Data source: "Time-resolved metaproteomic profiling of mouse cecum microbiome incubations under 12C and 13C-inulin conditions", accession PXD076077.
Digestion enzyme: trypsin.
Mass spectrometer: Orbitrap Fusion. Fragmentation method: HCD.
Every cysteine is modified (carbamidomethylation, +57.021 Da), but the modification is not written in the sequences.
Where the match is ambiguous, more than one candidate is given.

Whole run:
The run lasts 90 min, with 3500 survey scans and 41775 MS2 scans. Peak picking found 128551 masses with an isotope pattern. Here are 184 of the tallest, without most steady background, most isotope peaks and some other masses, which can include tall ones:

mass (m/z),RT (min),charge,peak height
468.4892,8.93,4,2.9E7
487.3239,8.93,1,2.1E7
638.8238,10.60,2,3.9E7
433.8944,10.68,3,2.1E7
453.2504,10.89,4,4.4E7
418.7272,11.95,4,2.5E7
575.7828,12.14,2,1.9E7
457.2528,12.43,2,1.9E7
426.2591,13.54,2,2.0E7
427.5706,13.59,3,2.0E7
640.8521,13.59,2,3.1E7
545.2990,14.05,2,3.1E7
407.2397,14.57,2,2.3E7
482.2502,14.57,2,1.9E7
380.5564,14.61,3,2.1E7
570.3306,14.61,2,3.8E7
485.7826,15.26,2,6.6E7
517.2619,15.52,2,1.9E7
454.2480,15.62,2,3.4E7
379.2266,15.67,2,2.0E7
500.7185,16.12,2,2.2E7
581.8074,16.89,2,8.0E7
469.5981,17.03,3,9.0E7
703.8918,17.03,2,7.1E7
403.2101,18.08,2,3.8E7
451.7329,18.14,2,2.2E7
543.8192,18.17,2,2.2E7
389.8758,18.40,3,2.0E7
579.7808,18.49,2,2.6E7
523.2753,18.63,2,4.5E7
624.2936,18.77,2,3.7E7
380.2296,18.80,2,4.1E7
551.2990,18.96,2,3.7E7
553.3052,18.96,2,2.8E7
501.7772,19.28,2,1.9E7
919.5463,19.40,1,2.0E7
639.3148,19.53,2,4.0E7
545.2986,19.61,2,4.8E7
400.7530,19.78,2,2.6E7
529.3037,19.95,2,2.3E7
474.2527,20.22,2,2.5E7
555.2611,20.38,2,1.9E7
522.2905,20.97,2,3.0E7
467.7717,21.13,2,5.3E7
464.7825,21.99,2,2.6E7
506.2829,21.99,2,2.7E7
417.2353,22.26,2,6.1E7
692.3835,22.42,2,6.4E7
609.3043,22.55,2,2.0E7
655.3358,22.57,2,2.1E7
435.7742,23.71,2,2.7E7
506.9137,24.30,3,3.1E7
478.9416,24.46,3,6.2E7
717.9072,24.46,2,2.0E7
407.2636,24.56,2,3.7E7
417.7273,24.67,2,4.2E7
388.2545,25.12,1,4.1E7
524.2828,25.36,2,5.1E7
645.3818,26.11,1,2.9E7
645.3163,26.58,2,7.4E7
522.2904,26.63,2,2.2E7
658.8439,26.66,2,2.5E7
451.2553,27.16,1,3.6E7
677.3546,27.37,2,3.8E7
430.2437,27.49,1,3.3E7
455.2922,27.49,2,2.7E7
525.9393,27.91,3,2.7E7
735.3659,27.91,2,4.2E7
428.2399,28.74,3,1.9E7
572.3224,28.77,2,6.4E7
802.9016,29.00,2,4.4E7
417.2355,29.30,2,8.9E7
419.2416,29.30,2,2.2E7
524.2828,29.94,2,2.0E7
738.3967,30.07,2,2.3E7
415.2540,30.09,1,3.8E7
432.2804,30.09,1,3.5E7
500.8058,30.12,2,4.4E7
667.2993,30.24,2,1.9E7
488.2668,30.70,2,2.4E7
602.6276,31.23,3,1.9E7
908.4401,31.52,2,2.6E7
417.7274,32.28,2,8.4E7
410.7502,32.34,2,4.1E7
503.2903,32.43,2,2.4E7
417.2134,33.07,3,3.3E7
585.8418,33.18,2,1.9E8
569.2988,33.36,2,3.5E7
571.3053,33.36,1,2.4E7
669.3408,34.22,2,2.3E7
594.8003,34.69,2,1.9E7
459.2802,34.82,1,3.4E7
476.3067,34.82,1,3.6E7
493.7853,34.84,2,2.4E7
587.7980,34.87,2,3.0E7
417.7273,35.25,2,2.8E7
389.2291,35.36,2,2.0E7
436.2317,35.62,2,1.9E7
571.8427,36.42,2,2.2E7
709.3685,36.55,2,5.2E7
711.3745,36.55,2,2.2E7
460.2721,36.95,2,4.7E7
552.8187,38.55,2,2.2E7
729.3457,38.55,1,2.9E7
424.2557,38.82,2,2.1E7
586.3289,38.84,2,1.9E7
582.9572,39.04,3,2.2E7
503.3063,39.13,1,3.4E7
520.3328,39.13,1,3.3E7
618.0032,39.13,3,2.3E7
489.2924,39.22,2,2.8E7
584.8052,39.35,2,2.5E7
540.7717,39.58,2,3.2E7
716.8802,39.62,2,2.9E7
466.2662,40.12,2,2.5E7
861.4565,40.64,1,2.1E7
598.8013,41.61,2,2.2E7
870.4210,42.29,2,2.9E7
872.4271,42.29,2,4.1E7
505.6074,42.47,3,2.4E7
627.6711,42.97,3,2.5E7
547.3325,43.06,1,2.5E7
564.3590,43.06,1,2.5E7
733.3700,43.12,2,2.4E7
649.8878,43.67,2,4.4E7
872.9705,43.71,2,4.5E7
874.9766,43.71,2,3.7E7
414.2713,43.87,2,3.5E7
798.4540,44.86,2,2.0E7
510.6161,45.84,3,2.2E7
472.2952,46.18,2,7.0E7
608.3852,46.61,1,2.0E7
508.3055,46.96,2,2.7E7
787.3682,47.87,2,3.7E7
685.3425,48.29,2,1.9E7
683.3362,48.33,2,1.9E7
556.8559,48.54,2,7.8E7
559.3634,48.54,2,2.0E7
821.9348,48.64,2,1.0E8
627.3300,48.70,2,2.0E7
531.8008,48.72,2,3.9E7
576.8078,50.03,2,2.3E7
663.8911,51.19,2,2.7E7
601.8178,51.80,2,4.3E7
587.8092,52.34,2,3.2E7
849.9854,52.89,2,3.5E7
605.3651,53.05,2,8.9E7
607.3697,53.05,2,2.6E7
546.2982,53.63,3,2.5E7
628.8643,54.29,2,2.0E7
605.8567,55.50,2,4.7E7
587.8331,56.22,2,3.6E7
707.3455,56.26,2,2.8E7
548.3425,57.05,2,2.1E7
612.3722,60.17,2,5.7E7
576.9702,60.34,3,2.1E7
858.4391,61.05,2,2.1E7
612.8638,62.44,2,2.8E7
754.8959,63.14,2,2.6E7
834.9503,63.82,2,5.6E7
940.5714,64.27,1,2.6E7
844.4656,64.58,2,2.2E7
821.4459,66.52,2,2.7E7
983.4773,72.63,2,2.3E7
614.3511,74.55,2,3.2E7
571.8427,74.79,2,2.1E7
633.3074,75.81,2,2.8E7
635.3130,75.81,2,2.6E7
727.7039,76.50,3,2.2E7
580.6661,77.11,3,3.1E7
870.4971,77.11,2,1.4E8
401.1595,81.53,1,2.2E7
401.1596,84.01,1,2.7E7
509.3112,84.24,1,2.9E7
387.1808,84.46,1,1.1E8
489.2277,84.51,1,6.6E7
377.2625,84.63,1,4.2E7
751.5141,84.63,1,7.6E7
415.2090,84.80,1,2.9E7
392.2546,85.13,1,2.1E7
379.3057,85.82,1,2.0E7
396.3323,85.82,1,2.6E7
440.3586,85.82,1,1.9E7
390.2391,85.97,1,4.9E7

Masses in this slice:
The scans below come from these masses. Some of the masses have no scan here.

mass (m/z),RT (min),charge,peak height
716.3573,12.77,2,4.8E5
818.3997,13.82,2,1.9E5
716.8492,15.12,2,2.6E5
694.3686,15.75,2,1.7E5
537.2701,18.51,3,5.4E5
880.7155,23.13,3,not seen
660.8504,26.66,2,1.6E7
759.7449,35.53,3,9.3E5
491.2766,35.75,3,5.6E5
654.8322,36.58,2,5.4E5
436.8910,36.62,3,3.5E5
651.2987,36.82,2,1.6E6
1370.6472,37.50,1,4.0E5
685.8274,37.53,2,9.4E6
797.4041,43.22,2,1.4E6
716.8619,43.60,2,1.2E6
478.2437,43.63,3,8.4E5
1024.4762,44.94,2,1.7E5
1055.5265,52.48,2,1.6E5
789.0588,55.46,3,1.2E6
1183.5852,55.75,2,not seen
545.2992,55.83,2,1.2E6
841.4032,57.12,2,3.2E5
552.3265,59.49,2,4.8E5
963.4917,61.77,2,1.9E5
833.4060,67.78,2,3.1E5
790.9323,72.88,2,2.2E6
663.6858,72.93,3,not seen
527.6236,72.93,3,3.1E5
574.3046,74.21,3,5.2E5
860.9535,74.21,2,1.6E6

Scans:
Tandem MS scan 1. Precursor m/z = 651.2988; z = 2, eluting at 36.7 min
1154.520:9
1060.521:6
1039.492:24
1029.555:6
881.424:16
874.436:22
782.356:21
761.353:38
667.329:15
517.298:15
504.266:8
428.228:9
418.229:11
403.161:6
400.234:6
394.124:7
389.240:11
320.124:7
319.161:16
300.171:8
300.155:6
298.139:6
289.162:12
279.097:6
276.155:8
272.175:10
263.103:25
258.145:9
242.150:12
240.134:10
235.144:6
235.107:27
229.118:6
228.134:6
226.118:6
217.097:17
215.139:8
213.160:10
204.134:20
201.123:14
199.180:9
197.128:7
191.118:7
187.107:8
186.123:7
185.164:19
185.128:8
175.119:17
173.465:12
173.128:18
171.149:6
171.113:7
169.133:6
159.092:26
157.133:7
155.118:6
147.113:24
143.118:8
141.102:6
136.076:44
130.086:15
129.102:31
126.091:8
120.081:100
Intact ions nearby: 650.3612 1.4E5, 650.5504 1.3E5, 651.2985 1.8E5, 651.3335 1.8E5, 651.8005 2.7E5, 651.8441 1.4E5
What each peak is:
120.081 immonium F
129.102 y1-H2O
130.086 y1-NH3
136.076 immonium Y
147.113 y1
173.128 int(TV-CO)
201.123 int(TV)
229.118 int(DL)
235.107 a2
258.145 y2-H2O
263.103 b2
276.155 y2
279.097 int(DY)
320.124 b3
389.240 y3
394.124 int(DYD)
403.161 b4-H2O
504.266 y4
667.329 y5
782.356 y6
881.424 y7
1039.492 y9
1154.520 y10
Proposed sequence: FDGTVDYDLEK [confident, 99%]

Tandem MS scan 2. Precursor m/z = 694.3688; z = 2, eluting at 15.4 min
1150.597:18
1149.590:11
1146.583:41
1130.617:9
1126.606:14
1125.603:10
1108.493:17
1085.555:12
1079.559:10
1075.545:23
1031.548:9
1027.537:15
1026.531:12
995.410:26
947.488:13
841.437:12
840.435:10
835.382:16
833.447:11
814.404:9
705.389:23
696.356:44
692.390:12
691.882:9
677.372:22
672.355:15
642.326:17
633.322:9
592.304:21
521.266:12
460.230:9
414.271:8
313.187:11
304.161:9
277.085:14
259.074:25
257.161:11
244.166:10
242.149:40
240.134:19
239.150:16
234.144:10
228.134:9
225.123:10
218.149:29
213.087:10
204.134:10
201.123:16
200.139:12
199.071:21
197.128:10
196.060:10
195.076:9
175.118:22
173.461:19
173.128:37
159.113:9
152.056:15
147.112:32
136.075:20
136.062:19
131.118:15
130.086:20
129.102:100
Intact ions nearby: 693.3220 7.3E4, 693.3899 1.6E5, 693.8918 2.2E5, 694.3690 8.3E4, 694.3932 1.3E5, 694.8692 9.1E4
What each peak is:
175.118 y1
225.123 b2-NH3
242.149 b2
313.187 b3
521.266 y5
592.304 y6
705.389 y7
833.447 y8
947.488 y9
1075.545 y11
1146.583 y12
Proposed sequence: LQAGANQLASGTTR [confident, 99%]
Further peaks fit a co-eluting peptide: EM[Oxidation]ICSDTVEER, 2+, precursor 692.79. Ions: b2 277.085, y2 304.161, y5 633.322, y7 835.382, y8 995.410, y9 1108.493

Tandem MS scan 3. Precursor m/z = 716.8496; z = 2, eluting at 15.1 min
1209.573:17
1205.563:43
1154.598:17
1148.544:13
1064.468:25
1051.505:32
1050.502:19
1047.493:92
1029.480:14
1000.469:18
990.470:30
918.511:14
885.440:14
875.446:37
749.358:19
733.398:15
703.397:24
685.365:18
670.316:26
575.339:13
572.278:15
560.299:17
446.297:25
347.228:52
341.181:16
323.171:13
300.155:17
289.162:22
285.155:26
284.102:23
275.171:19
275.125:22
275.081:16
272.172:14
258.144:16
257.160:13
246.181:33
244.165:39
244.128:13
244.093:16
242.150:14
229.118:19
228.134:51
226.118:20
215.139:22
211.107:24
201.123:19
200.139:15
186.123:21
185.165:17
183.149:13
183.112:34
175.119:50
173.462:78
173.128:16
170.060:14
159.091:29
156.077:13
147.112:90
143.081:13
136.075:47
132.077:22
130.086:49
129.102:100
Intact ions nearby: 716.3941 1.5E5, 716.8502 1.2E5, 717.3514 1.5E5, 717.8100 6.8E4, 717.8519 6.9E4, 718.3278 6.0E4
What each peak is:
129.102 y1-H2O
130.086 y1-NH3
147.112 y1
200.139 a2
211.107 b2-NH3
228.134 b2
246.181 y2
257.160 a3
285.155 b3
347.228 y3
446.297 y4
575.339 y5
703.397 y6
875.446 y8
990.470 y9
1029.480 y10-H2O
1047.493 y10
1148.544 y11
1205.563 y12
Proposed sequence: INGTGN[Deamidated]GDQEVTVK [confident, 99%]

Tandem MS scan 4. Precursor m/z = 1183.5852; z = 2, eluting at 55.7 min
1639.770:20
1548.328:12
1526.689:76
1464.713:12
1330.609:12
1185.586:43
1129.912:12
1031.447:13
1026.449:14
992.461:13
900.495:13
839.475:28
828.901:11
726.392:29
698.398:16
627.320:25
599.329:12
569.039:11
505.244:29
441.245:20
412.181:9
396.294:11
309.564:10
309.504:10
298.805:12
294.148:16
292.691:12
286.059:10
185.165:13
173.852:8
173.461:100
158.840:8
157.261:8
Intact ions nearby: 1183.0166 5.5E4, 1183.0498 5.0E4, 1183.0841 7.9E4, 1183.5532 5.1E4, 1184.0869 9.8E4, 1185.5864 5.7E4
What each peak is:
599.329 a6
627.320 b6
698.398 a7
726.392 b7
839.475 b8
1526.689 y13
1639.770 y14
Proposed sequence: LYGGVHVLPPYQQASGSDWYK at M+1 [possible, 60%]

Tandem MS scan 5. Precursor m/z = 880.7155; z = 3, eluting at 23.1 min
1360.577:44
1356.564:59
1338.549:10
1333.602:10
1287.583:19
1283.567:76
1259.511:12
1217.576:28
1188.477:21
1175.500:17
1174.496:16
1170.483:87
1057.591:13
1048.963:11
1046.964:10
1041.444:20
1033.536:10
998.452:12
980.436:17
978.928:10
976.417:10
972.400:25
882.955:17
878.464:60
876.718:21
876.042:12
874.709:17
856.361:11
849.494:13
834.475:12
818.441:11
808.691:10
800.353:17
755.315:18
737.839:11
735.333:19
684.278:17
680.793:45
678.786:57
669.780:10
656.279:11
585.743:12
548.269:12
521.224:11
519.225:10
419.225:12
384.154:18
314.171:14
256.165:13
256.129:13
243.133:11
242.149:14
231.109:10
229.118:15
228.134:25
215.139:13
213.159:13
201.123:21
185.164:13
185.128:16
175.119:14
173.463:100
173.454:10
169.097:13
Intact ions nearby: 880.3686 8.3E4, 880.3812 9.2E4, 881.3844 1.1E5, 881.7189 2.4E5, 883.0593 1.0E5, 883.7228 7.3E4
What each peak is:
169.097 int(PA)
215.139 int(EL-CO)
243.133 int(EL)
256.129 int(PAS)
314.171 int(AEL)
384.154 b3
419.225 y4
521.224 b9^2
548.269 y5
585.743 b10^2
656.279 a5
669.780 y13-H2O^2
678.786 y13^2
684.278 b5
735.333 y14^2
755.315 b6
800.353 y7
856.361 b7
874.709 p-NH3^3
972.400 y9
1041.444 b9
1046.964 y20^2
1170.483 b10
1188.477 y11
1259.511 y12
1283.567 b11
1338.549 y13-H2O
1356.564 y13
Proposed sequence: YGYYHATNAELPASEGDHDENGTK at M+1 [confident, 99%]

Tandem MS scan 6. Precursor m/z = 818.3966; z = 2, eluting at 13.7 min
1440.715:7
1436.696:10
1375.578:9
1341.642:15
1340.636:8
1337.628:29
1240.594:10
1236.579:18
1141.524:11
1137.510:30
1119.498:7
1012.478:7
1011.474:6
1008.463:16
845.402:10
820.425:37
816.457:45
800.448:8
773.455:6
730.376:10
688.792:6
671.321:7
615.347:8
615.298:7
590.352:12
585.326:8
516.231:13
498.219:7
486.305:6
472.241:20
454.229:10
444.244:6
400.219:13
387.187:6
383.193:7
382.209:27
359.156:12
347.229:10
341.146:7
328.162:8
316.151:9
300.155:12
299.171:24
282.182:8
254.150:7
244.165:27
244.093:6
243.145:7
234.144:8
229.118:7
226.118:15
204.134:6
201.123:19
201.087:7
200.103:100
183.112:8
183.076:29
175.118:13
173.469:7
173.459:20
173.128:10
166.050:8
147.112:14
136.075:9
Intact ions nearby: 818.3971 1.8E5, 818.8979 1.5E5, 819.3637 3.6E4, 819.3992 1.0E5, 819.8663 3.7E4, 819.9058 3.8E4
What each peak is:
136.075 immonium Y
147.112 y1
173.128 int(VT-CO)
183.076 b2-NH3
183.112 int(VT-H2O)
200.103 b2
201.123 int(VT)
229.118 int(VE)
243.145 int(NK)
244.093 int(EN)
244.165 y2
299.171 b3
382.209 b4-H2O
383.193 b4-NH3
400.219 b4
486.305 y4
615.347 y5
730.376 y6
845.402 y7
1008.463 y8
1119.498 y9-H2O
1137.510 y9
1236.579 y10
1337.628 y11
1436.696 y12
Proposed sequence: AQVTVEYDDENKPK [confident, 99%]

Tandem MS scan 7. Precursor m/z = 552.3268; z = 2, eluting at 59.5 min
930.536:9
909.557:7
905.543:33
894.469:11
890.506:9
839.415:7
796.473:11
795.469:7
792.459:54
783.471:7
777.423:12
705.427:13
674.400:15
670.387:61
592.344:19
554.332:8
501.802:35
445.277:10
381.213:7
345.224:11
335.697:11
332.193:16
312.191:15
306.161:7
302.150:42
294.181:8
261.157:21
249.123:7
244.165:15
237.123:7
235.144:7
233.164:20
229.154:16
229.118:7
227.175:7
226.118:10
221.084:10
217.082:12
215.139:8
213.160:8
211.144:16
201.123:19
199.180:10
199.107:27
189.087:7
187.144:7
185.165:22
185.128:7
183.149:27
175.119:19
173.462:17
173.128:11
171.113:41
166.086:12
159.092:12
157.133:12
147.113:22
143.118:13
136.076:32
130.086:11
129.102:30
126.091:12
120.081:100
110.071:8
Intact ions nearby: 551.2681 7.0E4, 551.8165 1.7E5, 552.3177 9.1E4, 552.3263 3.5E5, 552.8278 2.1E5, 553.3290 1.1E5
What each peak is:
120.081 immonium F
129.102 y1-H2O
130.086 y1-NH3
147.113 y1
171.113 a2
199.107 b2
261.157 y2
294.181 b3-H2O
312.191 b3
332.193 y3
381.213 b4-H2O
445.277 y4
501.802 y9^2
592.344 y5
705.427 y6
792.459 y7
905.543 y8
Proposed sequence: TPLSLFLANK [confident, 99%]

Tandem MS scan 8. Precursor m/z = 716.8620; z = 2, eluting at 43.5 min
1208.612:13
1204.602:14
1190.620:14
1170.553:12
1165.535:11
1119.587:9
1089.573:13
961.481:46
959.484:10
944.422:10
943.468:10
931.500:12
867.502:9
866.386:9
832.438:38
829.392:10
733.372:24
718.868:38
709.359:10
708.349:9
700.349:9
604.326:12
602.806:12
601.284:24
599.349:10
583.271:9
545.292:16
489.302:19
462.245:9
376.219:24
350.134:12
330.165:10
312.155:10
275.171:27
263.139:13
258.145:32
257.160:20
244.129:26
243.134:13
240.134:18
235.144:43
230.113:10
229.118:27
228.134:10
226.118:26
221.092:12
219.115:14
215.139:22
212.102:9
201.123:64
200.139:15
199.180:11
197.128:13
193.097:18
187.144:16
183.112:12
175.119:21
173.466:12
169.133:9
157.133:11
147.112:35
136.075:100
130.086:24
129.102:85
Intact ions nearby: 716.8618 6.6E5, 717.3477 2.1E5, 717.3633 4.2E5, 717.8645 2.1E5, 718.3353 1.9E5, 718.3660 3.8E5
What each peak is:
129.102 y1-H2O
130.086 y1-NH3
147.112 y1
187.144 int(LT-CO)
197.128 int(LT-H2O)
201.123 a2
212.102 int(TQ-H2O)
215.139 int(LT)
229.118 b2
230.113 int(TQ)
244.129 int(DK)
257.160 y2-H2O
258.145 y2-NH3
275.171 y2
312.155 int(DLT-H2O)
330.165 int(DLT)
376.219 y3
489.302 y4
545.292 y9^2
583.271 b5-H2O
601.284 b5
602.806 y10^2
604.326 y5
700.349 b6
708.349 p-NH3^2
733.372 y6
829.392 b7
832.438 y7
943.468 y8-H2O
944.422 b8
961.481 y8
1089.573 y9
1204.602 y10
Proposed sequence: DLDKEVEDLTQK [confident, 99%]

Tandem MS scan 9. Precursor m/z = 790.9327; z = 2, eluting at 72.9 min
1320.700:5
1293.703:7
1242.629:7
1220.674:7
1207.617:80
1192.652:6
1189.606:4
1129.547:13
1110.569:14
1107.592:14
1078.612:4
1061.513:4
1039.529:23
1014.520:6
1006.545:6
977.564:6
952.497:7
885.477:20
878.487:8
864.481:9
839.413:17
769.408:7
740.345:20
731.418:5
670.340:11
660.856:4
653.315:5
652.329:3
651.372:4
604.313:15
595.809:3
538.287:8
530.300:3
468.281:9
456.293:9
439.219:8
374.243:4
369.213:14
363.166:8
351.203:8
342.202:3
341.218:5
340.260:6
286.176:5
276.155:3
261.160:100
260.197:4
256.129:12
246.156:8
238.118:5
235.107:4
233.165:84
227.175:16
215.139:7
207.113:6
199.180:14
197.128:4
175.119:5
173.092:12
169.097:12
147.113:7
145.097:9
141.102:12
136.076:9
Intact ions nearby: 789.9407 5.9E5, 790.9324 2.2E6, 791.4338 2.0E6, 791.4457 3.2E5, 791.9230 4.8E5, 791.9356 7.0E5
What each peak is:
136.076 immonium Y
141.102 int(PA-CO)
147.113 y1
169.097 int(PA)
233.165 a2
238.118 int(PAS-H2O)
256.129 int(PAS)
261.160 b2
276.155 y2
369.213 int(IPAS)
374.243 b3
439.219 y3
468.281 int(PASLV)
538.287 y4
604.313 y11^2
653.315 y5
660.856 y12^2
740.345 y6
839.413 y7
952.497 y8
1039.529 y9
1110.569 y10
1189.606 y11-H2O
1207.617 y11
1320.700 y12
Proposed sequence: IFIPASLVSDVYEK [confident, 99%]
Further peaks fit a co-eluting peptide: AYQITQFFQPLAR, 2+, precursor 791.92. Ions: y1 175.119, b2 235.107, y2 246.156, b3 363.166, y4 456.293, y6 731.418, y7 878.487, y8 1006.545, y9 1107.592, y10 1220.674

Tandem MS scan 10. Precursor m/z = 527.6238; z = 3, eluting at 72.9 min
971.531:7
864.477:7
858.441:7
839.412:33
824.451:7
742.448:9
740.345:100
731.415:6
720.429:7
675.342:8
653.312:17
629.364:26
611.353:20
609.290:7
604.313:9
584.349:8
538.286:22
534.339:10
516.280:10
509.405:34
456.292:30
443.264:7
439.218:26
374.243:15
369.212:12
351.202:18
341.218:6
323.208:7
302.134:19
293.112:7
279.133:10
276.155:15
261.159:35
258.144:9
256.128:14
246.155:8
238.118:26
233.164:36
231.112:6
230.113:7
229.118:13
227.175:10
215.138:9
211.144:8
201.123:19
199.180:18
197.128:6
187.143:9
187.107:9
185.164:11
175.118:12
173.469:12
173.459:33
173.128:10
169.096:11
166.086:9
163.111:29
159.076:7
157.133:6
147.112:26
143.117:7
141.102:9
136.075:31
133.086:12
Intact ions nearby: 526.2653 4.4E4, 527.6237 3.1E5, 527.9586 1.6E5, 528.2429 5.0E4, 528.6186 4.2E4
Same neutral mass as scan 9, at another charge and at about the same time. Shared peaks include that scan's y1, y2, y3, y4, y5, y6, y7 and y11^2.
What each peak is:
136.075 immonium Y
141.102 int(PA-CO)
147.112 y1
159.076 int(AS)
169.096 int(PA)
173.128 int(SL-CO)
187.107 int(VS)
201.123 int(SL)
211.144 int(IP)
233.164 a2
238.118 int(PAS-H2O)
256.128 int(PAS)
258.144 y2-H2O
261.159 b2
276.155 y2
293.112 int(YE)
302.134 int(VSD)
369.212 int(IPAS)
374.243 b3
439.218 y3
538.286 y4
604.313 y11^2
611.353 b6-H2O
629.364 b6
653.312 y5
740.345 y6
742.448 b7
839.412 y7
Proposed sequence: IFIPASLVSDVYEK [confident, 99%]

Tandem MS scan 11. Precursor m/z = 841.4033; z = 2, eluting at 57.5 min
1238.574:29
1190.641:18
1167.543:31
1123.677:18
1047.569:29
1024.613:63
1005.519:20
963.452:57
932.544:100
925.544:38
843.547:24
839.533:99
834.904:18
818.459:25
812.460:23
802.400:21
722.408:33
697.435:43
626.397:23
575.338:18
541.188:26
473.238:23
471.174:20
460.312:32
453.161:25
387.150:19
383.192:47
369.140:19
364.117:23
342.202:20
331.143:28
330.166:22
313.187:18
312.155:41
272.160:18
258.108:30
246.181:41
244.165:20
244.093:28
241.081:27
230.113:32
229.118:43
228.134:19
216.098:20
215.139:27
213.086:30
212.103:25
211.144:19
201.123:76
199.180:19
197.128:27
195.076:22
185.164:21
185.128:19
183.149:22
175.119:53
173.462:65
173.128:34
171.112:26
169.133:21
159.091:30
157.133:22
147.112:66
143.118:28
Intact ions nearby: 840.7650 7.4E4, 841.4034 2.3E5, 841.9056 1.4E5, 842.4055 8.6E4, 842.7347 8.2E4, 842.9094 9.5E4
What each peak is:
147.112 y1
230.113 a2
241.081 b2-NH3
246.181 y2
258.108 b2
312.155 int(DTI-H2O)
330.166 int(DTI)
364.117 int(TM[Oxidation]D)
369.140 b3-H2O
387.150 b3
460.312 y4
471.174 b4-NH3
473.238 int(DPIF)
575.338 y5
722.408 y6
818.459 y7-NH3
932.544 y8
1047.569 y9
Proposed sequence: QEETM[Oxidation]DPIFDTIVK [confident, 99%]

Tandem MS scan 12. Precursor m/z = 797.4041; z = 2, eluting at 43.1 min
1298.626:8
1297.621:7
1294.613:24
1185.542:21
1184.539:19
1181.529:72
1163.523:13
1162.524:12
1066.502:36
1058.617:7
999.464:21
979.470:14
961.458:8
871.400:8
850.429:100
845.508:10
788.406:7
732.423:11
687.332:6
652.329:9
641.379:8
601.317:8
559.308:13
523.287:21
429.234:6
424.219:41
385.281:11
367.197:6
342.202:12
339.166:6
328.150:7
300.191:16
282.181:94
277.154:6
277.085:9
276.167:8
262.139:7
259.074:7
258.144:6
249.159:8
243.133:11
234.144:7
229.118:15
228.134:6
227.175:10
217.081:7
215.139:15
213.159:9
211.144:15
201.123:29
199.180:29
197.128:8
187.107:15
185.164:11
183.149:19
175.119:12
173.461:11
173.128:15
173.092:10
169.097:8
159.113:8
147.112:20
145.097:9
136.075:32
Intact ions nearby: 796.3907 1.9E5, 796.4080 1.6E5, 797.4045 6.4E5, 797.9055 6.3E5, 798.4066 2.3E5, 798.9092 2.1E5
What each peak is:
136.075 immonium Y
147.112 y1
159.113 a2
169.097 b2-H2O
173.128 int(SL-CO)
187.107 b2
199.180 int(LI-CO)
201.123 int(SL)
217.081 int(SE)
227.175 int(LI)
229.118 int(ID)
282.181 b3-H2O
300.191 b3
328.150 int(EPT)
342.202 int(LID)
367.197 y3
424.219 y4
429.234 int(SLID)
523.287 y5
652.329 y6
850.429 y8
961.458 y9-H2O
979.470 y9
1066.502 y10
1163.523 y11-H2O
1181.529 y11
1294.613 y12
Proposed sequence: VSLIDSEPTEVGGYK [confident, 99%]

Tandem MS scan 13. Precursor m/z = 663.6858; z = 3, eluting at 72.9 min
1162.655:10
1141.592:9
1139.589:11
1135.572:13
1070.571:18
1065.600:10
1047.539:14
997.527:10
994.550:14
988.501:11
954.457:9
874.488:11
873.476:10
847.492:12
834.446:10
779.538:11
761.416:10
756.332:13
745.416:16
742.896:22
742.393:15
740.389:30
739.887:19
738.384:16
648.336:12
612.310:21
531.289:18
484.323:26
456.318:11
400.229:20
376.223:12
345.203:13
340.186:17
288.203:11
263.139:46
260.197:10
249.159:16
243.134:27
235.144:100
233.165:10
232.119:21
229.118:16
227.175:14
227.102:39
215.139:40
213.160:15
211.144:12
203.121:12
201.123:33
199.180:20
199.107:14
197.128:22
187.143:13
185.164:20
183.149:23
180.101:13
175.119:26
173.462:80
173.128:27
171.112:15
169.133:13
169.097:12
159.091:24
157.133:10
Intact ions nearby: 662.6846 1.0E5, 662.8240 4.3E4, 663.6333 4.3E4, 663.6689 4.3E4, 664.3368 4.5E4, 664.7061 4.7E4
What each peak is: none made
Proposed sequence: unidentified

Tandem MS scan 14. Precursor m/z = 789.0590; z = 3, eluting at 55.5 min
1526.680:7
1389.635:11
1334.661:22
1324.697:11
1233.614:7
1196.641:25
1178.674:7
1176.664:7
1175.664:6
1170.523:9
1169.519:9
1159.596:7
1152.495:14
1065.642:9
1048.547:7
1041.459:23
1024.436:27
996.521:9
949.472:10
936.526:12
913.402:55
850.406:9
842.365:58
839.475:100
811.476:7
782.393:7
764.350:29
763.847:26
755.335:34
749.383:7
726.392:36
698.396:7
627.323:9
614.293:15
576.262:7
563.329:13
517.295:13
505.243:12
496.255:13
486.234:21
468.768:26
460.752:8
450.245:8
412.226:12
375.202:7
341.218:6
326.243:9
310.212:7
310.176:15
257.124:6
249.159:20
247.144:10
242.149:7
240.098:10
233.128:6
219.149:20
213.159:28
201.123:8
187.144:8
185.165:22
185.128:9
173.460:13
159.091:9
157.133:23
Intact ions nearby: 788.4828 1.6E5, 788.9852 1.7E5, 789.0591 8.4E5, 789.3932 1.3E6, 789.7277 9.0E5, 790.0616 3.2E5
What each peak is:
159.091 immonium W
185.165 int(VL-CO)
213.159 int(VL)
249.159 a2
257.124 int(QQ)
310.176 y2
310.212 int(VLP)
468.768 b9^2
486.234 int(PPYQ)
496.255 y3
517.295 b10^2
576.262 y10-H2O^2
614.293 int(PPYQQ)
627.323 b6
698.396 a7
726.392 b7
755.335 y6
763.847 y13^2
764.350 y13^2 iso1
811.476 a8
839.475 b8
842.365 y7
913.402 y8
936.526 b9
1024.436 y9-NH3
1041.459 y9
1152.495 y10-NH3
1169.519 y10
1170.523 y10 iso1
1196.641 b11
1324.697 b12
1526.680 y13
Proposed sequence: LYGGVHVLPPYQQASGSDWYK [confident, 99%]

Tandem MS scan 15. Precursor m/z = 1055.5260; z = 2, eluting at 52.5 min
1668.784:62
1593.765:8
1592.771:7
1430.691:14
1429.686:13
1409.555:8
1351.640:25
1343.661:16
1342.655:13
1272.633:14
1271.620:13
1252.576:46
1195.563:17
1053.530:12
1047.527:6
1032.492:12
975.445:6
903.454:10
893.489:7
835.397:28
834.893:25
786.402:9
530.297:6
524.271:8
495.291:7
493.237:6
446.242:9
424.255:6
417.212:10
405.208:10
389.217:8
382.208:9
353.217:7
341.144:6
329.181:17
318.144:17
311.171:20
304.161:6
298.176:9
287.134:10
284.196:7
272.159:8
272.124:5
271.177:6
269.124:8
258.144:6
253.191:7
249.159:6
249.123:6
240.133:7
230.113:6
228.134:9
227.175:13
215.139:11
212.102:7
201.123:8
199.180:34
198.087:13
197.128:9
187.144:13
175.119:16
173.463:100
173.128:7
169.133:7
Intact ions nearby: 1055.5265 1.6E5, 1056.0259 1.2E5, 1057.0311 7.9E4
What each peak is:
175.119 y1
199.180 a2
227.175 b2
240.133 int(IGS-H2O)
258.144 int(IGS)
284.196 b3
287.134 y2-NH3
304.161 y2
318.144 int(PGY)
329.181 int(IGSA)
353.217 b4-H2O
405.208 y3
417.212 int(PGYV)
424.255 b5-H2O
834.893 y15^2
835.397 y15^2 iso1
903.454 y8
1032.492 y9
1195.563 y10
1252.576 y11
1351.640 y12
1668.784 y15
Proposed sequence: LIGSAPGYVGYEEAGQLTER [confident, 99%]

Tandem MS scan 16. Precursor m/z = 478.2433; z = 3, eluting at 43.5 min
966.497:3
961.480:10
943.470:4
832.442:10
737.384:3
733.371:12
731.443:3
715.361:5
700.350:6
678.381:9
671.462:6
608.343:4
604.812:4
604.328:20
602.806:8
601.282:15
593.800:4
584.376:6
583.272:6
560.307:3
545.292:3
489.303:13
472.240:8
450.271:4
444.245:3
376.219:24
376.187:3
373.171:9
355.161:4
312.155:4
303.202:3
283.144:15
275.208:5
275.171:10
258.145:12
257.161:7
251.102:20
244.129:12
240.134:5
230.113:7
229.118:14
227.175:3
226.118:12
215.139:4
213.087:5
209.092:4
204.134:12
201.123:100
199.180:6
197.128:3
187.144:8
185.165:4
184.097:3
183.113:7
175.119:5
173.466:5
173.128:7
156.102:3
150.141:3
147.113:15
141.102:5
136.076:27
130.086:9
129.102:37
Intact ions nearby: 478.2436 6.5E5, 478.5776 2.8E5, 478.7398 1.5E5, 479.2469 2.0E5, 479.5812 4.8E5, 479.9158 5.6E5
The same neutral mass as scan 8, at another charge and at about the same time. Shared peaks include that scan's y3, y4, y5, y6, y7, y8, y9^2 and y10^2.
What each peak is:
129.102 y1-H2O
130.086 y1-NH3
147.113 y1
187.144 int(LT-CO)
197.128 int(LT-H2O)
201.123 a2
215.139 int(LT)
229.118 b2
230.113 int(TQ)
244.129 int(DK)
257.161 y2-H2O
258.145 y2-NH3
275.171 y2
355.161 int(DKE-H2O)
373.171 int(DKE)
376.219 y3
444.245 a4
472.240 b4
489.303 y4
545.292 y9^2
583.272 b5-H2O
593.800 y10-H2O^2
601.282 b5
602.806 y10^2
604.328 y5
700.350 b6
715.361 y6-H2O
733.371 y6
832.442 y7
943.470 y8-H2O
961.480 y8
Proposed sequence: DLDKEVEDLTQK [confident, 99%]

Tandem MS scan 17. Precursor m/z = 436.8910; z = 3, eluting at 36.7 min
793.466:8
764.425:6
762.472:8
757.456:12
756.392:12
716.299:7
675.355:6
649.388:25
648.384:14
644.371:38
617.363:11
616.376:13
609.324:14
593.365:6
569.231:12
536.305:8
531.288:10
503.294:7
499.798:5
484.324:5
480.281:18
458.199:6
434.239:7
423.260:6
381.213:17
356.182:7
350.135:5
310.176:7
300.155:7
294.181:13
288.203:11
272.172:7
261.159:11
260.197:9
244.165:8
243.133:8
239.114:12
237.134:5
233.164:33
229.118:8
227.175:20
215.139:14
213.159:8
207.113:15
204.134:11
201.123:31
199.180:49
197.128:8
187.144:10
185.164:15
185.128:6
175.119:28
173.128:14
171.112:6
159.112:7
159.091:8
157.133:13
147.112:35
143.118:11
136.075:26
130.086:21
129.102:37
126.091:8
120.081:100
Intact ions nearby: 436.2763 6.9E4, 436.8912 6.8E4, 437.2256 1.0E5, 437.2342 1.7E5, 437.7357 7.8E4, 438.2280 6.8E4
What each peak is:
120.081 immonium F
129.102 y1-H2O
130.086 y1-NH3
147.112 y1
239.114 b2
294.181 y2
381.213 y3
480.281 y4
569.231 b5
593.365 y5
716.299 b6
Proposed sequence: THSDQFLVSFK [confident, 98%]

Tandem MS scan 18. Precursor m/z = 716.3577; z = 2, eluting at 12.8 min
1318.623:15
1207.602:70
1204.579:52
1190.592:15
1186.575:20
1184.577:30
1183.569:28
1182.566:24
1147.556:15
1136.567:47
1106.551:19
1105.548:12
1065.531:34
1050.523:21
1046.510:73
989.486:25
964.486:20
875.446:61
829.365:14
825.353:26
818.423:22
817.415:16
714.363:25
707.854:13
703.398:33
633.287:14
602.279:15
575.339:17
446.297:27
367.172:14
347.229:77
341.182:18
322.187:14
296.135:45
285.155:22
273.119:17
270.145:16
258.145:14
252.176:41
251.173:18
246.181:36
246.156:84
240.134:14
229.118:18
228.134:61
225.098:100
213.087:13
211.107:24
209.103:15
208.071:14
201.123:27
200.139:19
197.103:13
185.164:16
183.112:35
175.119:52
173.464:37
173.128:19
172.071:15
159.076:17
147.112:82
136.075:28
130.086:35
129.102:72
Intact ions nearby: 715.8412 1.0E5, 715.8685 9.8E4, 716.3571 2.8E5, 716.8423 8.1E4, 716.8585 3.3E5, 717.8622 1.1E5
Relative to scan 3, this peptide measures about 0.98 Da lighter. Shared peaks include that scan's b3, y1, y2, y3, y4, y5, y6 and y8. Shifted by that mass: that scan's y9 to 989.486, y10 to 1046.510, y11 to 1147.556, y12 to 1204.579.
What each peak is:
129.102 y1-H2O
130.086 y1-NH3
147.112 y1
200.139 a2
211.107 b2-NH3
228.134 b2
246.181 y2
273.119 int(NGT)
285.155 b3
347.229 y3
446.297 y4
575.339 y5
703.398 y6
818.423 y7
875.446 y8
989.486 y9
1046.510 y10
1147.556 y11
1186.575 y12-H2O
1204.579 y12
1318.623 y13
Proposed sequence: INGTGNGDQEVTVK [confident, 99%]

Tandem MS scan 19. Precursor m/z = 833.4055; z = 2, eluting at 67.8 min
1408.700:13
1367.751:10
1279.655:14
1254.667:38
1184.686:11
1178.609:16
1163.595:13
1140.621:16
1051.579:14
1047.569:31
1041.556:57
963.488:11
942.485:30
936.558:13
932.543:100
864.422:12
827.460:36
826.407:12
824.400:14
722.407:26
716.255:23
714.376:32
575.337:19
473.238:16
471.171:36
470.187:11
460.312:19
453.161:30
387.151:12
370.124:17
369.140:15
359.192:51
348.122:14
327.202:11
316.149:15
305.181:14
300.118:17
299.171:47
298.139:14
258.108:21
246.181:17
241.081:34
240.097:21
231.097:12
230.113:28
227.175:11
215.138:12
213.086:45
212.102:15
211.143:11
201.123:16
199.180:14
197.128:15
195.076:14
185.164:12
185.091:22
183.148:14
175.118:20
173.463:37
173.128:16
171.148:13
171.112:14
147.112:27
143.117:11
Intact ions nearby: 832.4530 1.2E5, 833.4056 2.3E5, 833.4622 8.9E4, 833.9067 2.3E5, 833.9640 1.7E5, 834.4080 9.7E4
Compared with scan 11, the neutral mass is about 16.00 Da lighter. The peaks in common include that scan's b3, y1, y2, y4, y5, y6, y8 and y9.
What each peak is:
147.112 y1
230.113 a2
240.097 b2-H2O
241.081 b2-NH3
246.181 y2
258.108 b2
348.122 int(TMD)
369.140 b3-H2O
370.124 b3-NH3
387.151 b3
460.312 y4
470.187 b4-H2O
471.171 b4-NH3
473.238 int(DPIF)
575.337 y5
716.255 b6-H2O
722.407 y6
824.400 p-H2O^2
932.543 y8
1047.569 y9
1178.609 y10
1279.655 y11
1408.700 y12
Proposed sequence: QEETMDPIFDTIVK [confident, 99%]
Further peaks fit a co-eluting peptide: VAQINVVDLPEALER, 2+, precursor 833.46. Ions: b2 171.112, y1 175.118, b3 299.171, y6 714.376, y7 827.460, y8 942.485, y9 1041.556, y10 1140.621, y11 1254.667, y12 1367.751

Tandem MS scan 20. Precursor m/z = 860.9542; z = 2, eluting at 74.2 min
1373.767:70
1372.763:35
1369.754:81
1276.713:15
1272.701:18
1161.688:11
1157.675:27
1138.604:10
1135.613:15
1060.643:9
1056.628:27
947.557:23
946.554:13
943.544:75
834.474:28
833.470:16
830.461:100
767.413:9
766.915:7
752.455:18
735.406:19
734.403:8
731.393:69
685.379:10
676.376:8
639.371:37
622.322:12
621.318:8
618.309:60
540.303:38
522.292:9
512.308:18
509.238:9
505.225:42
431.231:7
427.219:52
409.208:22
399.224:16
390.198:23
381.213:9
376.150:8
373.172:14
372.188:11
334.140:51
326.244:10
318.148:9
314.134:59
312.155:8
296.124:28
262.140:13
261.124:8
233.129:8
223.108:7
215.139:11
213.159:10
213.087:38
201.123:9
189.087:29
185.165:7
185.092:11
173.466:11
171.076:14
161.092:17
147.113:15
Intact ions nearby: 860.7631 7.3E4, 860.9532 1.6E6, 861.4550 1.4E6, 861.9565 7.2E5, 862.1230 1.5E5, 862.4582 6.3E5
What each peak is:
147.113 y1
161.092 a2
171.076 b2-H2O
185.092 int(PD-CO)
185.165 int(IV-CO)
189.087 b2
213.087 int(PD)
213.159 int(IV)
215.139 int(TL)
233.129 int(YP-CO)
261.124 int(YP)
262.140 y2
296.124 int(PDT-H2O)
314.134 int(PDT)
326.244 int(LIV)
334.140 b3-H2O
372.188 y3-H2O
373.172 y3-NH3
376.150 int(YPD)
390.198 y3
427.219 int(PDTL)
505.225 y4
540.303 int(PDTLI)
618.309 y5
639.371 int(PDTLIV)
676.376 y12-H2O^2
685.379 y12^2
731.393 y6
766.915 y13^2
767.413 y13^2 iso1
830.461 y7
943.544 y8
1056.628 y9
1157.675 y10
1272.701 y11
1369.754 y12
Proposed sequence: TSYPDTLIVILDQDK [confident, 99%]

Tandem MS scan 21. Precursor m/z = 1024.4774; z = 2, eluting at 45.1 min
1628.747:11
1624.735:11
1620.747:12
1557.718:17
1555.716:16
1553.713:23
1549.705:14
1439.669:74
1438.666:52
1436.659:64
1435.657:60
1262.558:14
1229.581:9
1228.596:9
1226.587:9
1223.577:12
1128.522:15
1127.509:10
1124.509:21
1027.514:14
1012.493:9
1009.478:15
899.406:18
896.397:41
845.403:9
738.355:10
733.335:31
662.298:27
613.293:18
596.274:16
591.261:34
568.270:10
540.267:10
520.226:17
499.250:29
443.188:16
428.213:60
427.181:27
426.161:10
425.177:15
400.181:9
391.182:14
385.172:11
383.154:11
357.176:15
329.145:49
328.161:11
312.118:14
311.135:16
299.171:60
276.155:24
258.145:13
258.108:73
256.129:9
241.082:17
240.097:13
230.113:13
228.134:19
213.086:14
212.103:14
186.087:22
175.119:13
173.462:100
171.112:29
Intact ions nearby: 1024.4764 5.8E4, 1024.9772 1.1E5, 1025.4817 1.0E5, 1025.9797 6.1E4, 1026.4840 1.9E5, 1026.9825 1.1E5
What each peak is:
171.112 b2
186.087 int(AN)
212.103 int(NP)
213.086 int(PD)
228.134 int(VQ)
230.113 int(QE-CO)
240.097 int(QE-H2O)
258.108 int(QE)
258.145 y2-H2O
276.155 y2
299.171 b3
311.135 int(QEA-H2O)
329.145 int(QEA)
357.176 int(VQE)
391.182 y3
427.181 int(PDVD)
428.213 b4
443.188 int(QEAN)
499.250 b5
520.226 y4
540.267 int(PDVDI)
591.261 y5
613.293 b6
662.298 y6
733.335 y7
896.397 y8
1009.478 y9
1124.509 y10
1223.577 y11
1435.657 y13
1436.659 y13 iso1
1439.669 b14-H2O
1549.705 y14
1620.747 y15
Proposed sequence: AVQEANPDVDIYAAAEDEK [confident, 99%]

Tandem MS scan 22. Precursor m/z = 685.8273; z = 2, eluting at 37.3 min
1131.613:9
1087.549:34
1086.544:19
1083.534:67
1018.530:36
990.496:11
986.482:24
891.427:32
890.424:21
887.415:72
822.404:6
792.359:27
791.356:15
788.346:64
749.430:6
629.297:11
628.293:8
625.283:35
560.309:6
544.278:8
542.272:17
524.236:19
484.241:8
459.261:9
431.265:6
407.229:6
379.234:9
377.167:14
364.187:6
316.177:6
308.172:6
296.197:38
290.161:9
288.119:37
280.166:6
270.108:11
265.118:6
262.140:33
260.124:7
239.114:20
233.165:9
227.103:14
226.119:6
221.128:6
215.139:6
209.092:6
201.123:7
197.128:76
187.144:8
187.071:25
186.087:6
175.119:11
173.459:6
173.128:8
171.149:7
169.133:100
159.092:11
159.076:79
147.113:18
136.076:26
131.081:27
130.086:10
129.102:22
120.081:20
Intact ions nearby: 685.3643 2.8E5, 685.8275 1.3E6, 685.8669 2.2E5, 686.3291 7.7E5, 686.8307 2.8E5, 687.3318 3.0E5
What each peak is:
120.081 immonium F
129.102 y1-H2O
130.086 y1-NH3
131.081 a2
136.076 immonium Y
147.113 y1
159.076 b2
169.133 int(PV-CO)
187.071 int(GE)
197.128 int(PV)
209.092 int(EP-H2O)
227.103 int(EP)
260.124 a3
262.140 y2
265.118 int(YT)
270.108 b3-H2O
288.119 b3
296.197 int(PVV)
364.187 int(VYT)
377.167 y3
459.261 int(PVVY)
484.241 b5
524.236 y4
542.272 y9^2
560.309 int(PVVYT)
625.283 y5
788.346 y6
887.415 y7
986.482 y8
1083.534 y9
Proposed sequence: TGEPVVYTFDDK [confident, 99%]

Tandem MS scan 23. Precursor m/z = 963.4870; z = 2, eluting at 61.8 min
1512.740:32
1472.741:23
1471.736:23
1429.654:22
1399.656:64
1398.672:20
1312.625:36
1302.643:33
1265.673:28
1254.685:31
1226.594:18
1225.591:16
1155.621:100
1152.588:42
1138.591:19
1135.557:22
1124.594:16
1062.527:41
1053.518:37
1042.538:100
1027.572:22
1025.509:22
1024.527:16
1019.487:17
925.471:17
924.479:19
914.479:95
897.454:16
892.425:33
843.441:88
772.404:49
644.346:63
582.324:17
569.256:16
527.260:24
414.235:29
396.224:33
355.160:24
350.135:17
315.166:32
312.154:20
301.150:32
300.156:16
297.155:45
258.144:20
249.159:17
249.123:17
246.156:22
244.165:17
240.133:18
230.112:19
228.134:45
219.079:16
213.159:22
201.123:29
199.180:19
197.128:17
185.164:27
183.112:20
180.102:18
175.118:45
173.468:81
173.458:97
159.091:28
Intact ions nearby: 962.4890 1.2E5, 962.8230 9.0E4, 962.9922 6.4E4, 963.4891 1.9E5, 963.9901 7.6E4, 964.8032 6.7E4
What each peak is:
228.134 b2
258.144 y2-H2O
297.155 b3-H2O
315.166 b3
396.224 b4-H2O
414.235 b4
892.425 y8
1062.527 y10
1225.591 y11
1226.594 y11 iso1
1302.643 b13-NH3
Proposed sequence: INSVLN[Deamidated]GYGISSIEEAEK at M+2 [probable, 85%]

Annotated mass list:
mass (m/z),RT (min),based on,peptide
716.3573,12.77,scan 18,INGTGNGDQEVTVK
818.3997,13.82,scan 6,AQVTVEYDDENKPK
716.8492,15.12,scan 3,INGTGN[Deamidated]GDQEVTVK
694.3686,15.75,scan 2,LQAGANQLASGTTR
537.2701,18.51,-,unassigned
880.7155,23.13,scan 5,YGYYHATNAELPASEGDHDENGTK at M+1
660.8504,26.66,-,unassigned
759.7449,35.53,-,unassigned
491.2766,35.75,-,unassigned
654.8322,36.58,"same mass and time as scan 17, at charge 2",THSDQFLVSFK
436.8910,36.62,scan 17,THSDQFLVSFK
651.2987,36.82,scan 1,FDGTVDYDLEK
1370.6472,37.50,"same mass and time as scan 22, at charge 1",TGEPVVYTFDDK
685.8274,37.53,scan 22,TGEPVVYTFDDK
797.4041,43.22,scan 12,VSLIDSEPTEVGGYK
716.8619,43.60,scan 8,DLDKEVEDLTQK
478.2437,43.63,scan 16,DLDKEVEDLTQK
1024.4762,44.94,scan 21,AVQEANPDVDIYAAAEDEK
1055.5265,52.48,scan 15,LIGSAPGYVGYEEAGQLTER
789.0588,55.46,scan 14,LYGGVHVLPPYQQASGSDWYK
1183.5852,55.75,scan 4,LYGGVHVLPPYQQASGSDWYK at M+1 (uncertain)
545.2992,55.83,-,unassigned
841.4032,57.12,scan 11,QEETM[Oxidation]DPIFDTIVK
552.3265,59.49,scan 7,TPLSLFLANK
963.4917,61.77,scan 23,INSVLN[Deamidated]GYGISSIEEAEK at M+2
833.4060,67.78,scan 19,QEETMDPIFDTIVK
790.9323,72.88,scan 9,IFIPASLVSDVYEK
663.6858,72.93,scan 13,unassigned
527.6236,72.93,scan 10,IFIPASLVSDVYEK
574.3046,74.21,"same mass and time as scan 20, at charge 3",TSYPDTLIVILDQDK
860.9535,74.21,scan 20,TSYPDTLIVILDQDK